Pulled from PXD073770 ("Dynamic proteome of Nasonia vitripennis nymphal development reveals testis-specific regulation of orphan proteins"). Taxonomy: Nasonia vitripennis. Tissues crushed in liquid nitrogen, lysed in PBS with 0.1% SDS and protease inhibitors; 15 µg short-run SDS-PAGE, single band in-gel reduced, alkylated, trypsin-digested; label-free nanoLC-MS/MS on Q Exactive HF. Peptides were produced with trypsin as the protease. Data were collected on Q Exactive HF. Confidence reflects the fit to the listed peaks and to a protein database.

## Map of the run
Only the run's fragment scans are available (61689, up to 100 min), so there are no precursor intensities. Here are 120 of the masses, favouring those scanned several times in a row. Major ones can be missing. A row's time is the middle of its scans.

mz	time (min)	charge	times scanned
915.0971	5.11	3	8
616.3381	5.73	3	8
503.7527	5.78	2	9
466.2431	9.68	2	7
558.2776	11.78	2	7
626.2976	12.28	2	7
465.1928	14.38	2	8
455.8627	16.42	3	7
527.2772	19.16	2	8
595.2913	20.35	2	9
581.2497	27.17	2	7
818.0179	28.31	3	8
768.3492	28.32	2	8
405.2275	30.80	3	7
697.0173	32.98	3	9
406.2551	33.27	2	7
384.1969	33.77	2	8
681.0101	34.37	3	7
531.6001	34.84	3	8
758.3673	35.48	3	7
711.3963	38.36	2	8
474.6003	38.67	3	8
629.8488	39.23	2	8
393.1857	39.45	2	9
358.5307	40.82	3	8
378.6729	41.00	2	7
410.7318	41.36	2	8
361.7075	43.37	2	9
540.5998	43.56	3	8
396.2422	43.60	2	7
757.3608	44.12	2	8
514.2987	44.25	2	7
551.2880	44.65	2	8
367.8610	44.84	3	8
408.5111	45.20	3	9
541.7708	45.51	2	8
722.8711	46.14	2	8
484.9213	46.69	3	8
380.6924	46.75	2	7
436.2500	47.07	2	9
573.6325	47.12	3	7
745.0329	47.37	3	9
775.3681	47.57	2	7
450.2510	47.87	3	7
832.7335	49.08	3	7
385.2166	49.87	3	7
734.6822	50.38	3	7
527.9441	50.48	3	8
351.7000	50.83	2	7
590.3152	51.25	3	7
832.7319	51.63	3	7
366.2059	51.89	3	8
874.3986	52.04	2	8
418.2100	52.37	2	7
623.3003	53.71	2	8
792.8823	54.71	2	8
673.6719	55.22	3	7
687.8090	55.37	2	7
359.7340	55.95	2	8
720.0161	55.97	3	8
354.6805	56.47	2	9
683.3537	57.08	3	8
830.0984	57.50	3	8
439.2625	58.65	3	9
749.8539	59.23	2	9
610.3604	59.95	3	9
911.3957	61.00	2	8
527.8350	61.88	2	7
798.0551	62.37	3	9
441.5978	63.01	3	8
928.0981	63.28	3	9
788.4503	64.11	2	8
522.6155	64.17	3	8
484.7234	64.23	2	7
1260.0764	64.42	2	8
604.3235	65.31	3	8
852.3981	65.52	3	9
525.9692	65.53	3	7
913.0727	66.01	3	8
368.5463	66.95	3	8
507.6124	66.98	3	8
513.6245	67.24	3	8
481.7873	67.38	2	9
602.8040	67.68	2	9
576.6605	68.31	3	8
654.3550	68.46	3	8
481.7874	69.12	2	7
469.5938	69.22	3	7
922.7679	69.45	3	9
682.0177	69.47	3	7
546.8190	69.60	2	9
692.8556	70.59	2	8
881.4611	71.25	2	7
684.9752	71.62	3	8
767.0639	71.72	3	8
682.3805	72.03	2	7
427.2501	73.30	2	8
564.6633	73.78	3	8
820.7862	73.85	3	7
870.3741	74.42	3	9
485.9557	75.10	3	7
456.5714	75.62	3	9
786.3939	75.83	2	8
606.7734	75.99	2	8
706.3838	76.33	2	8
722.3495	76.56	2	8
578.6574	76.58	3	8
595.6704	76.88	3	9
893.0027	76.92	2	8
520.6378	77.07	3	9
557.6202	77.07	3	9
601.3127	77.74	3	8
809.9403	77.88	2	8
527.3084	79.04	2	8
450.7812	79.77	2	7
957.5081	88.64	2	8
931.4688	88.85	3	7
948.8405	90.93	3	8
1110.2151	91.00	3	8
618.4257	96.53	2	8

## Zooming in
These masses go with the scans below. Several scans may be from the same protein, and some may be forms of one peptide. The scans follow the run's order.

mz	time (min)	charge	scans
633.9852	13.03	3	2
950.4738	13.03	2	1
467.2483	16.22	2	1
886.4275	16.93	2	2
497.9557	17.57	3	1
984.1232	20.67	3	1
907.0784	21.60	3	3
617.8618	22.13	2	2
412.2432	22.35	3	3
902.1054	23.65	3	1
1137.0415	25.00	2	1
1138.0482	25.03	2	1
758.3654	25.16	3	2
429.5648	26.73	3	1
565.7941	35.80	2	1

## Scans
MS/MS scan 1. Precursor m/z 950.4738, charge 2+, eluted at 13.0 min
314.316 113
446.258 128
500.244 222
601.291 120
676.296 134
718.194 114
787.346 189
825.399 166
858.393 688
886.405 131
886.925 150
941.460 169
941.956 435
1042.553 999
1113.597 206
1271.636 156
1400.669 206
Possible identities:
1. KNAADESAAPAANKDEVAK (90%)
Labelled peaks:
mz,ion
446.258,y4
1042.553,y10
1113.597,y11
1271.636,y13
500.244,b5
787.346,b8
858.393,b9
941.460,precursor-H2O++
941.956,precursor-NH3++

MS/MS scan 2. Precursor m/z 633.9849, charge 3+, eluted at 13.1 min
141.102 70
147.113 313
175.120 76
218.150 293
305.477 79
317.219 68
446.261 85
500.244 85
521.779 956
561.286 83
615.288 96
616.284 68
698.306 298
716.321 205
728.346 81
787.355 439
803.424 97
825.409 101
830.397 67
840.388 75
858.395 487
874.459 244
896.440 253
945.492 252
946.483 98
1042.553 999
Same neutral mass as scan 1, at another charge and at about the same time. Shared peaks include that scan's b5, b8, b9, y4 and y10.
Possible identities:
1. KNAADESAAPAANKDEVAK (99%)
Labelled peaks:
mz,ion
147.113,y1
218.150,y2
317.219,y3
446.261,y4
561.286,y5
803.424,y7
874.459,y8
945.492,y9
1042.553,y10
521.779,y10++
500.244,b5
716.321,b7
787.355,b8
858.395,b9
698.306,b7-H2O
840.388,b9-H2O
830.397,a9

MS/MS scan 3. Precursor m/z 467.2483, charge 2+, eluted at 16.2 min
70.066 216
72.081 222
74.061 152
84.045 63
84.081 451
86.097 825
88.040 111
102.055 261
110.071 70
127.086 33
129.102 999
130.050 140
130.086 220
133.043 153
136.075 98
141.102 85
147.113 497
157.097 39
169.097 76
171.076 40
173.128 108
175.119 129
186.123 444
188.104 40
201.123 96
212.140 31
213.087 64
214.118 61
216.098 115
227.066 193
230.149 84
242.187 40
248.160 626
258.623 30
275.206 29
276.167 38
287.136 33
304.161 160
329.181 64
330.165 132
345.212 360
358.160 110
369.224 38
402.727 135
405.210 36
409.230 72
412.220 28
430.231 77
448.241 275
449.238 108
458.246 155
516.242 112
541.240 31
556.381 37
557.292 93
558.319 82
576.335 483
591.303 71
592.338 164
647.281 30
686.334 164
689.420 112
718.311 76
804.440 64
Possible identities:
1. (ac)-SDIKAETK (99%)
Labelled peaks:
mz,ion
147.113,y1
248.160,y2
448.241,y4
576.335,y5
689.420,y6
345.212,y6++
804.440,y7
402.727,y7++
130.050,b1
358.160,b3
557.292,b5
686.334,b6
129.102,y1-H2O
130.086,y1-NH3
230.149,y2-H2O
430.231,y4-H2O
558.319,y5-H2O
227.066,b2-H2O
102.055,a1
330.165,a3
458.246,precursor-H2O++
242.187,int IK
329.181,int KAE
74.061,immonium T
84.045,immonium E-H2O
84.081,immonium K-NH3
86.097,immonium L/I
88.040,immonium D

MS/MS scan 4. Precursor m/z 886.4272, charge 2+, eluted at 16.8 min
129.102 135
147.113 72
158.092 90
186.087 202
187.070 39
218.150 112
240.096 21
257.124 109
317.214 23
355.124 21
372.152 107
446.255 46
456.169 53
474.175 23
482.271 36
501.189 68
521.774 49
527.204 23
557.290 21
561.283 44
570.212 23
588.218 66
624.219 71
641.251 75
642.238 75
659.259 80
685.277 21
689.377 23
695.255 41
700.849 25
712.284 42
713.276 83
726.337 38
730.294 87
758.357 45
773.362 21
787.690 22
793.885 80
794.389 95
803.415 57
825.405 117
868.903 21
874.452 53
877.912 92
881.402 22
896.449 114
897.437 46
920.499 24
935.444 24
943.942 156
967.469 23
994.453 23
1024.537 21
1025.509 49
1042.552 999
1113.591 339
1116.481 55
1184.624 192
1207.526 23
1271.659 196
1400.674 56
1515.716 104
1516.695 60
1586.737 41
Compared with scan 2, this peptide measures about 128.09 Da lighter. The peaks in common include that scan's y2, y3, y4, y5, y7, y8, y10 and y10++. Shifted by that mass: scan 2's b5 to 372.152 (b4 here), b7 to 588.218 (b6 here), b8 to 659.259 (b7 here), b9 to 730.294 (b8 here).
Possible identities:
1. NAADESAAPAANKDEVAK (99%)
Labelled peaks:
mz,ion
147.113,y1
218.150,y2
317.214,y3
446.255,y4
561.283,y5
689.377,y6
803.415,y7
874.452,y8
1042.552,y10
521.774,y10++
1113.591,y11
557.290,y11++
1184.624,y12
1271.659,y13
1400.674,y14
700.849,y14++
1515.716,y15
758.357,y15++
1586.737,y16
793.885,y16++
186.087,b2
257.124,b3
372.152,b4
501.189,b5
588.218,b6
659.259,b7
730.294,b8
129.102,y1-H2O
1024.537,y10-H2O
1025.509,y10-NH3
240.096,b3-NH3
355.124,b4-NH3
570.212,b6-H2O
641.251,b7-H2O
642.238,b7-NH3
712.284,b8-H2O
713.276,b8-NH3
158.092,a2
877.912,precursor-NH3++
187.070,int AD
482.271,int PAANK
794.389,y16++ isotope

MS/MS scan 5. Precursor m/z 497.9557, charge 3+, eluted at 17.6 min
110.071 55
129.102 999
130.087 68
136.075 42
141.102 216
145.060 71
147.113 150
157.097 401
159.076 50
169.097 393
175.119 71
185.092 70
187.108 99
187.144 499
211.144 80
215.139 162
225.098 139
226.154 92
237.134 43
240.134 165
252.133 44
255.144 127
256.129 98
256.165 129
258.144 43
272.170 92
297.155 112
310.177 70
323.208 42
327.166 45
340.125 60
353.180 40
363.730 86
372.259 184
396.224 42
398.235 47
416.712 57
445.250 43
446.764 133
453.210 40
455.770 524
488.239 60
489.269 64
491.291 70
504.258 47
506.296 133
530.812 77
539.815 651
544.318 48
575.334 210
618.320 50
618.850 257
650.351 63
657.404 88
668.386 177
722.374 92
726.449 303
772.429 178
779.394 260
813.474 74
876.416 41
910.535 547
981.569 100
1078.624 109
Possible identities:
1. GVVSAPAPSPPKKEK (99%)
Labelled peaks:
mz,ion
147.113,y1
726.449,y6
363.730,y6++
813.474,y7
910.535,y8
455.770,y8++
981.569,y9
491.291,y9++
1078.624,y10
539.815,y10++
575.334,y11++
618.850,y12++
668.386,y13++
157.097,b2
256.165,b3
130.087,y1-NH3
258.144,y2-H2O
398.235,y7-H2O++
446.764,y8-H2O++
530.812,y10-H2O++
396.224,b5-H2O
129.102,a2
141.102,int AP-CO
159.076,int SA
169.097,int AP
185.092,int PS
187.108,int VS
226.154,int PK
240.134,int APA
256.129,int SAP
323.208,int PPK
327.166,int SAPA
353.180,int PAPS

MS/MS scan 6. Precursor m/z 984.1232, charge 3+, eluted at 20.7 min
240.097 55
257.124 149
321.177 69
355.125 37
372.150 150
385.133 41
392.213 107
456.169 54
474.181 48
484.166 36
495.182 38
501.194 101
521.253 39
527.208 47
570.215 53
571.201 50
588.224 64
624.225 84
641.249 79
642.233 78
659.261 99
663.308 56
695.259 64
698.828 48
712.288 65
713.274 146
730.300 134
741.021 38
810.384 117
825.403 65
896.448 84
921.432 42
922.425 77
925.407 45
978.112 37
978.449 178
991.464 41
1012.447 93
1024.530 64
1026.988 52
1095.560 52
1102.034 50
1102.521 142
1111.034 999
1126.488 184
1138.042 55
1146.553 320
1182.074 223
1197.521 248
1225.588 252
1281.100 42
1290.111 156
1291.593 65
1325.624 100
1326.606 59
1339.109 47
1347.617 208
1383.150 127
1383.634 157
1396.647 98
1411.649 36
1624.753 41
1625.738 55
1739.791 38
Relative to scan 4, this peptide measures about 1178.51 Da heavier. Recurring here: scan 4's b3, b4, b5, b6, b7 and b8. Shifted by that mass, divided by the ion's charge: scan 4's y1 to 1325.624 (y13 here), y2 to 1396.647 (y14 here), y4 to 1624.753 (y16 here), y5 to 1739.791 (y17 here), y10++ to 1111.034 (y22++ here).
Possible identities:
1. NAADESAAPAANKDEVAKANSDSTTEASSK (99%)
Labelled peaks:
mz,ion
321.177,y3
392.213,y4
521.253,y5
810.384,y8
925.407,y9
1012.447,y10
1126.488,y11
1197.521,y12
1325.624,y13
663.308,y13++
1396.647,y14
698.828,y14++
1624.753,y16
1739.791,y17
991.464,y19++
1026.988,y20++
1111.034,y22++
1146.553,y23++
1182.074,y24++
1225.588,y25++
1290.111,y26++
1347.617,y27++
1383.150,y28++
922.425,y28+++
257.124,b3
372.150,b4
501.194,b5
588.224,b6
659.261,b7
730.300,b8
1326.606,b14
1625.738,b17
1102.034,y22-H2O++
1102.521,y22-NH3++
1138.042,y23-NH3++
1281.100,y26-H2O++
1339.109,y27-NH3++
240.097,b3-NH3
355.125,b4-NH3
484.166,b5-NH3
570.215,b6-H2O
571.201,b6-NH3
641.249,b7-H2O
642.233,b7-NH3
712.288,b8-H2O
713.274,b8-NH3
978.112,precursor-H2O+++
978.449,precursor-NH3+++

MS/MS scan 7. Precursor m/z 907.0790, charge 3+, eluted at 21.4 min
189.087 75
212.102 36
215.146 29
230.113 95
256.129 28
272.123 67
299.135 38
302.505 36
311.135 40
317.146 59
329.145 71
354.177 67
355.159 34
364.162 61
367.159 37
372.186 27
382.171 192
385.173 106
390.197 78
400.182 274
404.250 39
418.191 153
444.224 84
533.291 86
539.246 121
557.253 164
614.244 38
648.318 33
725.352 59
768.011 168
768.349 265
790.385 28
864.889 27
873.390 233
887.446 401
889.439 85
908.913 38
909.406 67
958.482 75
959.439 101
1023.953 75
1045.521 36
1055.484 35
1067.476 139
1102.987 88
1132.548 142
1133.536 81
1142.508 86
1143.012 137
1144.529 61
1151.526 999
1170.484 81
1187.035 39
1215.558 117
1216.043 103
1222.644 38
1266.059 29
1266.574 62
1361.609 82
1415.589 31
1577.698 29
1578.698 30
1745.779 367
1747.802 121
Possible identities:
1. TSTGAPASETAPASENDSSAPAADEKKE (99%)
Labelled peaks:
mz,ion
404.250,y3
533.291,y4
648.318,y5
790.385,y7
887.446,y8
444.224,y8++
958.482,y9
1045.521,y10
1132.548,y11
1361.609,y13
1577.698,y15
1745.779,y17
873.390,y17++
908.913,y18++
959.439,y19++
1023.953,y20++
1067.476,y21++
1102.987,y22++
1151.526,y23++
1187.035,y24++
1215.558,y25++
1266.059,y26++
189.087,b2
418.191,b5
864.889,y17-NH3++
1142.508,y23-H2O++
1143.012,y23-NH3++
272.123,b3-H2O
329.145,b4-H2O
400.182,b5-H2O
390.197,a5
212.102,int TGA-H2O
230.113,int TGA
256.129,int PAS
317.146,int STGA
355.159,int PAAD
385.173,int PASE
557.253,int PASETA
614.244,int PASEND
1578.698,y15 isotope

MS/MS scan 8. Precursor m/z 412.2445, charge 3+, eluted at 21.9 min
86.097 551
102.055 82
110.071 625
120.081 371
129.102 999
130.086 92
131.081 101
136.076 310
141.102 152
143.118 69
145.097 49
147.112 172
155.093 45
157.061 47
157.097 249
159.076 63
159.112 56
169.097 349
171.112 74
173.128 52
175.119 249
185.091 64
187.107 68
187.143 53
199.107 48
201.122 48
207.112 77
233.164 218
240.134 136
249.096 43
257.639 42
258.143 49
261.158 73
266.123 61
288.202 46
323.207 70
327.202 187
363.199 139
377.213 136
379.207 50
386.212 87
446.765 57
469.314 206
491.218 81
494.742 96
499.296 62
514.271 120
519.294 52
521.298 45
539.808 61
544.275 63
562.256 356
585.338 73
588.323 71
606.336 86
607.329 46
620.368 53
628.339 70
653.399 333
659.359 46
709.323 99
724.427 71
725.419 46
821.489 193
Against scan 5, this peptide measures about 257.13 Da lighter. The peaks in common include that scan's b2 and y1. Moved by the same mass, divided by the ion's charge: scan 5's y6 to 469.314 (y4 here), y8 to 653.399 (y6 here), y8++ to 327.202 (y6++ here), y9 to 724.427 (y7 here), y10 to 821.489 (y8 here).
Possible identities:
1. GVVSAPAPSPPKK (99%)
Labelled peaks:
mz,ion
147.112,y1
469.314,y4
653.399,y6
327.202,y6++
724.427,y7
821.489,y8
446.765,y9++
539.808,y11++
157.097,b2
130.086,y1-NH3
129.102,a2
240.134,int APA
258.143,int VSA
323.207,int PPK

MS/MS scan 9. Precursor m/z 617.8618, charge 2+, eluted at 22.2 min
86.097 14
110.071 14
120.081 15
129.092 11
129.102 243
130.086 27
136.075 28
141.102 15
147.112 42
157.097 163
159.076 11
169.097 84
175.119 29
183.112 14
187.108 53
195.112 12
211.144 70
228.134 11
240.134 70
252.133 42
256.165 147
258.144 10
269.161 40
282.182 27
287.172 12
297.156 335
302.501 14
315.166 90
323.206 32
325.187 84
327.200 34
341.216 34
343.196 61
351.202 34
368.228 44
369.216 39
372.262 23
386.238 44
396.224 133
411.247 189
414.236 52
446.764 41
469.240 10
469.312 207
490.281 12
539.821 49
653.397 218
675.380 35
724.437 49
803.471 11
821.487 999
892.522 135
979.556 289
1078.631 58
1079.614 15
The same neutral mass as scan 8, at another charge and at about the same time. Shared peaks include that scan's y1, y4, y6, y6++, y7, y8, y9++ and y11++.
Possible identities:
1. GVVSAPAPSPPKK (99%)
Labelled peaks:
mz,ion
147.112,y1
372.262,y3
469.312,y4
653.397,y6
327.200,y6++
724.437,y7
821.487,y8
411.247,y8++
892.522,y9
446.764,y9++
979.556,y10
490.281,y10++
1078.631,y11
539.821,y11++
157.097,b2
256.165,b3
343.196,b4
414.236,b5
130.086,y1-NH3
803.471,y8-H2O
325.187,b4-H2O
396.224,b5-H2O
129.102,a2
386.238,a5
141.102,int AP-CO
159.076,int SA
169.097,int AP
187.108,int VS
195.112,int PP
240.134,int APA
258.144,int VSA
323.206,int PPK

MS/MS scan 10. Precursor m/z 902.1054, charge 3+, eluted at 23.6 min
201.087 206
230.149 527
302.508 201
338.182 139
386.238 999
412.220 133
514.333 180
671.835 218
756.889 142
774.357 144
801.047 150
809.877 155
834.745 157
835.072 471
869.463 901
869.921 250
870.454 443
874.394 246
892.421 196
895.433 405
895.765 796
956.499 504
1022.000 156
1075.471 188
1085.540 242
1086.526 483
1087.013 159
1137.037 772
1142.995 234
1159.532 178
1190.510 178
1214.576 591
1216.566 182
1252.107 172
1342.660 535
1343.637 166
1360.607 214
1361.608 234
Possible identities:
1. AETKTENSVDDAVKEESPEEKPAAK via the M+2 peak (99%)
Labelled peaks:
mz,ion
386.238,y4
514.333,y5
869.463,y8
956.499,y9
1085.540,y10
1214.576,y11
1342.660,y12
671.835,y12++
756.889,y14++
1022.000,y19++
1086.526,y20++
1137.037,y21++
834.745,y23+++
201.087,b2
774.357,b7
1075.471,b10
1190.510,b11
1360.607,b13
412.220,b4-H2O
895.433,precursor-H2O+++
895.765,precursor-NH3+++
230.149,int TK
1361.608,b13 isotope

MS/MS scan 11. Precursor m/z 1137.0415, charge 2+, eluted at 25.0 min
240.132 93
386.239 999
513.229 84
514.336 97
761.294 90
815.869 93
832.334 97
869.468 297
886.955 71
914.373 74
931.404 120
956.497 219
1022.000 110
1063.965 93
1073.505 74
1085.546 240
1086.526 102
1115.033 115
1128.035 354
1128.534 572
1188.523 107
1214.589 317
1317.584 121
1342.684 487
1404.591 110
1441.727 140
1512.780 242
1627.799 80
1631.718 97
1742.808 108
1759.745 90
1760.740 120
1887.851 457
Possible identities:
1. TENSVDDAVKEESPEEKPAAK (99%)
Labelled peaks:
mz,ion
386.239,y4
514.336,y5
869.468,y8
956.497,y9
1085.546,y10
1214.589,y11
1342.684,y12
1441.727,y13
1512.780,y14
1627.799,y15
1022.000,y19++
1086.526,y20++
761.294,b7
832.334,b8
931.404,b9
1188.523,b11
1317.584,b12
1404.591,b13
815.869,b15++
1759.745,b16
1887.851,b17
513.229,b5-H2O
914.373,b9-NH3
1128.035,precursor-H2O++
1128.534,precursor-NH3++
240.132,int PAA
1760.740,b16 isotope

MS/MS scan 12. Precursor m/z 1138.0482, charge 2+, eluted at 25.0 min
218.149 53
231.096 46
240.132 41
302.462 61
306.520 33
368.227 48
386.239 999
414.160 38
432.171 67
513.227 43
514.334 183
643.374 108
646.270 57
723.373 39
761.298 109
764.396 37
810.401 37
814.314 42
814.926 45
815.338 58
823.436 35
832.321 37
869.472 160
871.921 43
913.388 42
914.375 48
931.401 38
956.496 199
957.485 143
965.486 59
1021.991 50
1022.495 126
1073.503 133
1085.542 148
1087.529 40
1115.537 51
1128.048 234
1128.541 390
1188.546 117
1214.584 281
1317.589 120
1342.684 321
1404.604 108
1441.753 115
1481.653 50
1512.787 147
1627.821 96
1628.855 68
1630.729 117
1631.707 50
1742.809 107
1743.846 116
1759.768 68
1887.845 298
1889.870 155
Possible identities:
1. TENSVDDAVKEESPEEKPAAK via the M+2 peak (99%)
Labelled peaks:
mz,ion
218.149,y2
386.239,y4
514.334,y5
643.374,y6
869.472,y8
956.496,y9
1085.542,y10
1214.584,y11
1342.684,y12
1441.753,y13
1512.787,y14
1627.821,y15
871.921,y16++
1021.991,y19++
231.096,b2
432.171,b4
646.270,b6
761.298,b7
832.321,b8
931.401,b9
1188.546,b11
1317.589,b12
1404.604,b13
1630.729,b15
1759.768,b16
1887.845,b17
368.227,y4-H2O
414.160,b4-H2O
513.227,b5-H2O
814.314,b8-H2O
913.388,b9-H2O
914.375,b9-NH3
1128.048,precursor-H2O++
1128.541,precursor-NH3++
240.132,int PAA
1022.495,y19++ isotope

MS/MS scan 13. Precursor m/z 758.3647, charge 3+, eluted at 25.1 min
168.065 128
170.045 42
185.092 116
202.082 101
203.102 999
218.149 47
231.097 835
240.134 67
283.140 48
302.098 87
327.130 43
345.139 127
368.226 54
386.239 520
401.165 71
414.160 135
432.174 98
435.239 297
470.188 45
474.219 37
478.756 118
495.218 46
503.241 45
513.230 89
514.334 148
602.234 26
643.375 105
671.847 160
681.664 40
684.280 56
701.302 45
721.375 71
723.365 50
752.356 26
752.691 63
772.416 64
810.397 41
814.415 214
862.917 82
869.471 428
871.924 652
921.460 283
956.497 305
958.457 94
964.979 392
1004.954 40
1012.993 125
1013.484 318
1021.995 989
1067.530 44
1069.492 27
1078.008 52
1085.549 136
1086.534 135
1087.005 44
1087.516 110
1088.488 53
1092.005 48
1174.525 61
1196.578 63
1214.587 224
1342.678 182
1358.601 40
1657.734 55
Same neutral mass as scan 11, at another charge and at about the same time. Recurring here: scan 11's y5, y8, y9, y10, y11, y12, y19++ and y20++.
Possible identities:
1. TENSVDDAVKEESPEEKPAAK (99%)
Labelled peaks:
mz,ion
218.149,y2
386.239,y4
514.334,y5
643.375,y6
772.416,y7
869.471,y8
435.239,y8++
956.497,y9
478.756,y9++
1085.549,y10
1214.587,y11
1342.678,y12
671.847,y12++
721.375,y13++
814.415,y15++
871.924,y16++
921.460,y17++
964.979,y18++
1021.995,y19++
681.664,y19+++
1086.534,y20++
231.097,b2
345.139,b3
432.174,b4
368.226,y4-H2O
1067.530,y10-H2O
1196.578,y11-H2O
862.917,y16-H2O++
1012.993,y19-H2O++
1013.484,y19-NH3++
1078.008,y20-NH3++
327.130,b3-H2O
414.160,b4-H2O
513.230,b5-H2O
203.102,a2
752.356,precursor-H2O+++
752.691,precursor-NH3+++
185.092,int SP
202.082,int NS
240.134,int PAA
302.098,int DDA
401.165,int VDDA
474.219,int KEES

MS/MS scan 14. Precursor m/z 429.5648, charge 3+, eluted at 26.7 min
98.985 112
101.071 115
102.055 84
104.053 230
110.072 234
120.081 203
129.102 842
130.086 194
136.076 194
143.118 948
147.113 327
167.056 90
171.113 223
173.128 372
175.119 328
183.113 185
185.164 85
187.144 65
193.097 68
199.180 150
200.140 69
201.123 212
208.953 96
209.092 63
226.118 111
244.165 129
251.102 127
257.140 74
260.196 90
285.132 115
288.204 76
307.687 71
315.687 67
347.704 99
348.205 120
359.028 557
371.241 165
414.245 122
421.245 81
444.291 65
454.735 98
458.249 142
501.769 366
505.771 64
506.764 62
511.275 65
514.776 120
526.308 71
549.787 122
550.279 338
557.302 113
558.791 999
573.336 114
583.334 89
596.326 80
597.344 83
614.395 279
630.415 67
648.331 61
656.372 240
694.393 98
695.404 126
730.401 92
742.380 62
Possible identities:
1. GLNSGVEIEGRR (90%)
Labelled peaks:
mz,ion
175.119,y1
315.687,y5++
458.249,y8++
501.769,y9++
558.791,y10++
171.113,b2
742.380,y6-NH3
549.787,y10-H2O++
550.279,y10-NH3++
143.118,a2
102.055,immonium E

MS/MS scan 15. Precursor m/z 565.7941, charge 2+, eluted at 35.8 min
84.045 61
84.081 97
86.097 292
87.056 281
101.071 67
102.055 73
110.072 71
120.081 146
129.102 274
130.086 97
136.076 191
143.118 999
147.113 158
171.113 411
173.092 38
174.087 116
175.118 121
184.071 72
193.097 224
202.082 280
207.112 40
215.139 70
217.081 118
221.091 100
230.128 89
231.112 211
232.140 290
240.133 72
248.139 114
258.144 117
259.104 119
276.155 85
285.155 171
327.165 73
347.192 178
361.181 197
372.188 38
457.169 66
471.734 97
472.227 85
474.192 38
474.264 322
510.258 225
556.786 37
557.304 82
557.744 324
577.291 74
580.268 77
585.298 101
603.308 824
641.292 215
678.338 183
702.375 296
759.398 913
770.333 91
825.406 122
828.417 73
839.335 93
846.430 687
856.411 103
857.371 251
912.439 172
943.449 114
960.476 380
Possible identities:
1. GLNSGVEIEGR (99%)
Labelled peaks:
mz,ion
175.118,y1
232.140,y2
361.181,y3
474.264,y4
603.308,y5
702.375,y6
759.398,y7
846.430,y8
960.476,y9
171.113,b2
285.155,b3
372.188,b4
585.298,y5-H2O
828.417,y8-H2O
943.449,y9-NH3
471.734,y9-H2O++
472.227,y9-NH3++
510.258,b6-H2O
143.118,a2
556.786,precursor-H2O++
174.087,int NS-CO
184.071,int NS-H2O
202.082,int NS
259.104,int NSG
84.045,immonium E-H2O
86.097,immonium L/I
87.056,immonium N
102.055,immonium E
Probably mixed in: QFSEMYAEK, 2+, precursor 566.75. Ions: y1 147.113, y2 276.155, y3 347.192, y5 641.292, y6 770.333, y7 857.371

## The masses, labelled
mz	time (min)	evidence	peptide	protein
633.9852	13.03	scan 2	KNAADESAAPAANKDEVAK	Uncharacterized protein (A0A7M7G319)
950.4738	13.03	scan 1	KNAADESAAPAANKDEVAK	Uncharacterized protein (A0A7M7G319)
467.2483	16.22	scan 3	(ac)-SDIKAETK	Uncharacterized protein (A0A7M7G319)
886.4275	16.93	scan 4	NAADESAAPAANKDEVAK	Uncharacterized protein (A0A7M7G319)
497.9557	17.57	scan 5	GVVSAPAPSPPKKEK	Uncharacterized protein (A0A7M7G319)
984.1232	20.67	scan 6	NAADESAAPAANKDEVAKANSDSTTEASSK	Uncharacterized protein (A0A7M7G319)
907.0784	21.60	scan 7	TSTGAPASETAPASENDSSAPAADEKKE	Uncharacterized protein (A0A7M7G319)
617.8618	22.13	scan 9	GVVSAPAPSPPKK	Uncharacterized protein (A0A7M7G319)
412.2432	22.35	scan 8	GVVSAPAPSPPKK	Uncharacterized protein (A0A7M7G319)
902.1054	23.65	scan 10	AETKTENSVDDAVKEESPEEKPAAK via the M+2 peak	Uncharacterized protein (A0A7M7G319)
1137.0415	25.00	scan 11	TENSVDDAVKEESPEEKPAAK	Uncharacterized protein (A0A7M7G319)
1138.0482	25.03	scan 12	TENSVDDAVKEESPEEKPAAK via the M+2 peak	Uncharacterized protein (A0A7M7G319)
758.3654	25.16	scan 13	TENSVDDAVKEESPEEKPAAK	Uncharacterized protein (A0A7M7G319)
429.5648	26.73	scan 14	GLNSGVEIEGRR	Uncharacterized protein (A0A7M7G319)
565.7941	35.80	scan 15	GLNSGVEIEGR	Uncharacterized protein (A0A7M7G319)

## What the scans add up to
- Scans 1, 2, 3, 4, 5, 6, 7, 8, 9, 10, 11, 12, 13, 14 and 15: 11 peptides of Uncharacterized protein (100116625, A0A7M7G319). These scans cover residues 2-30, 55-66, 74-88 and 189-247 of its 247 residues.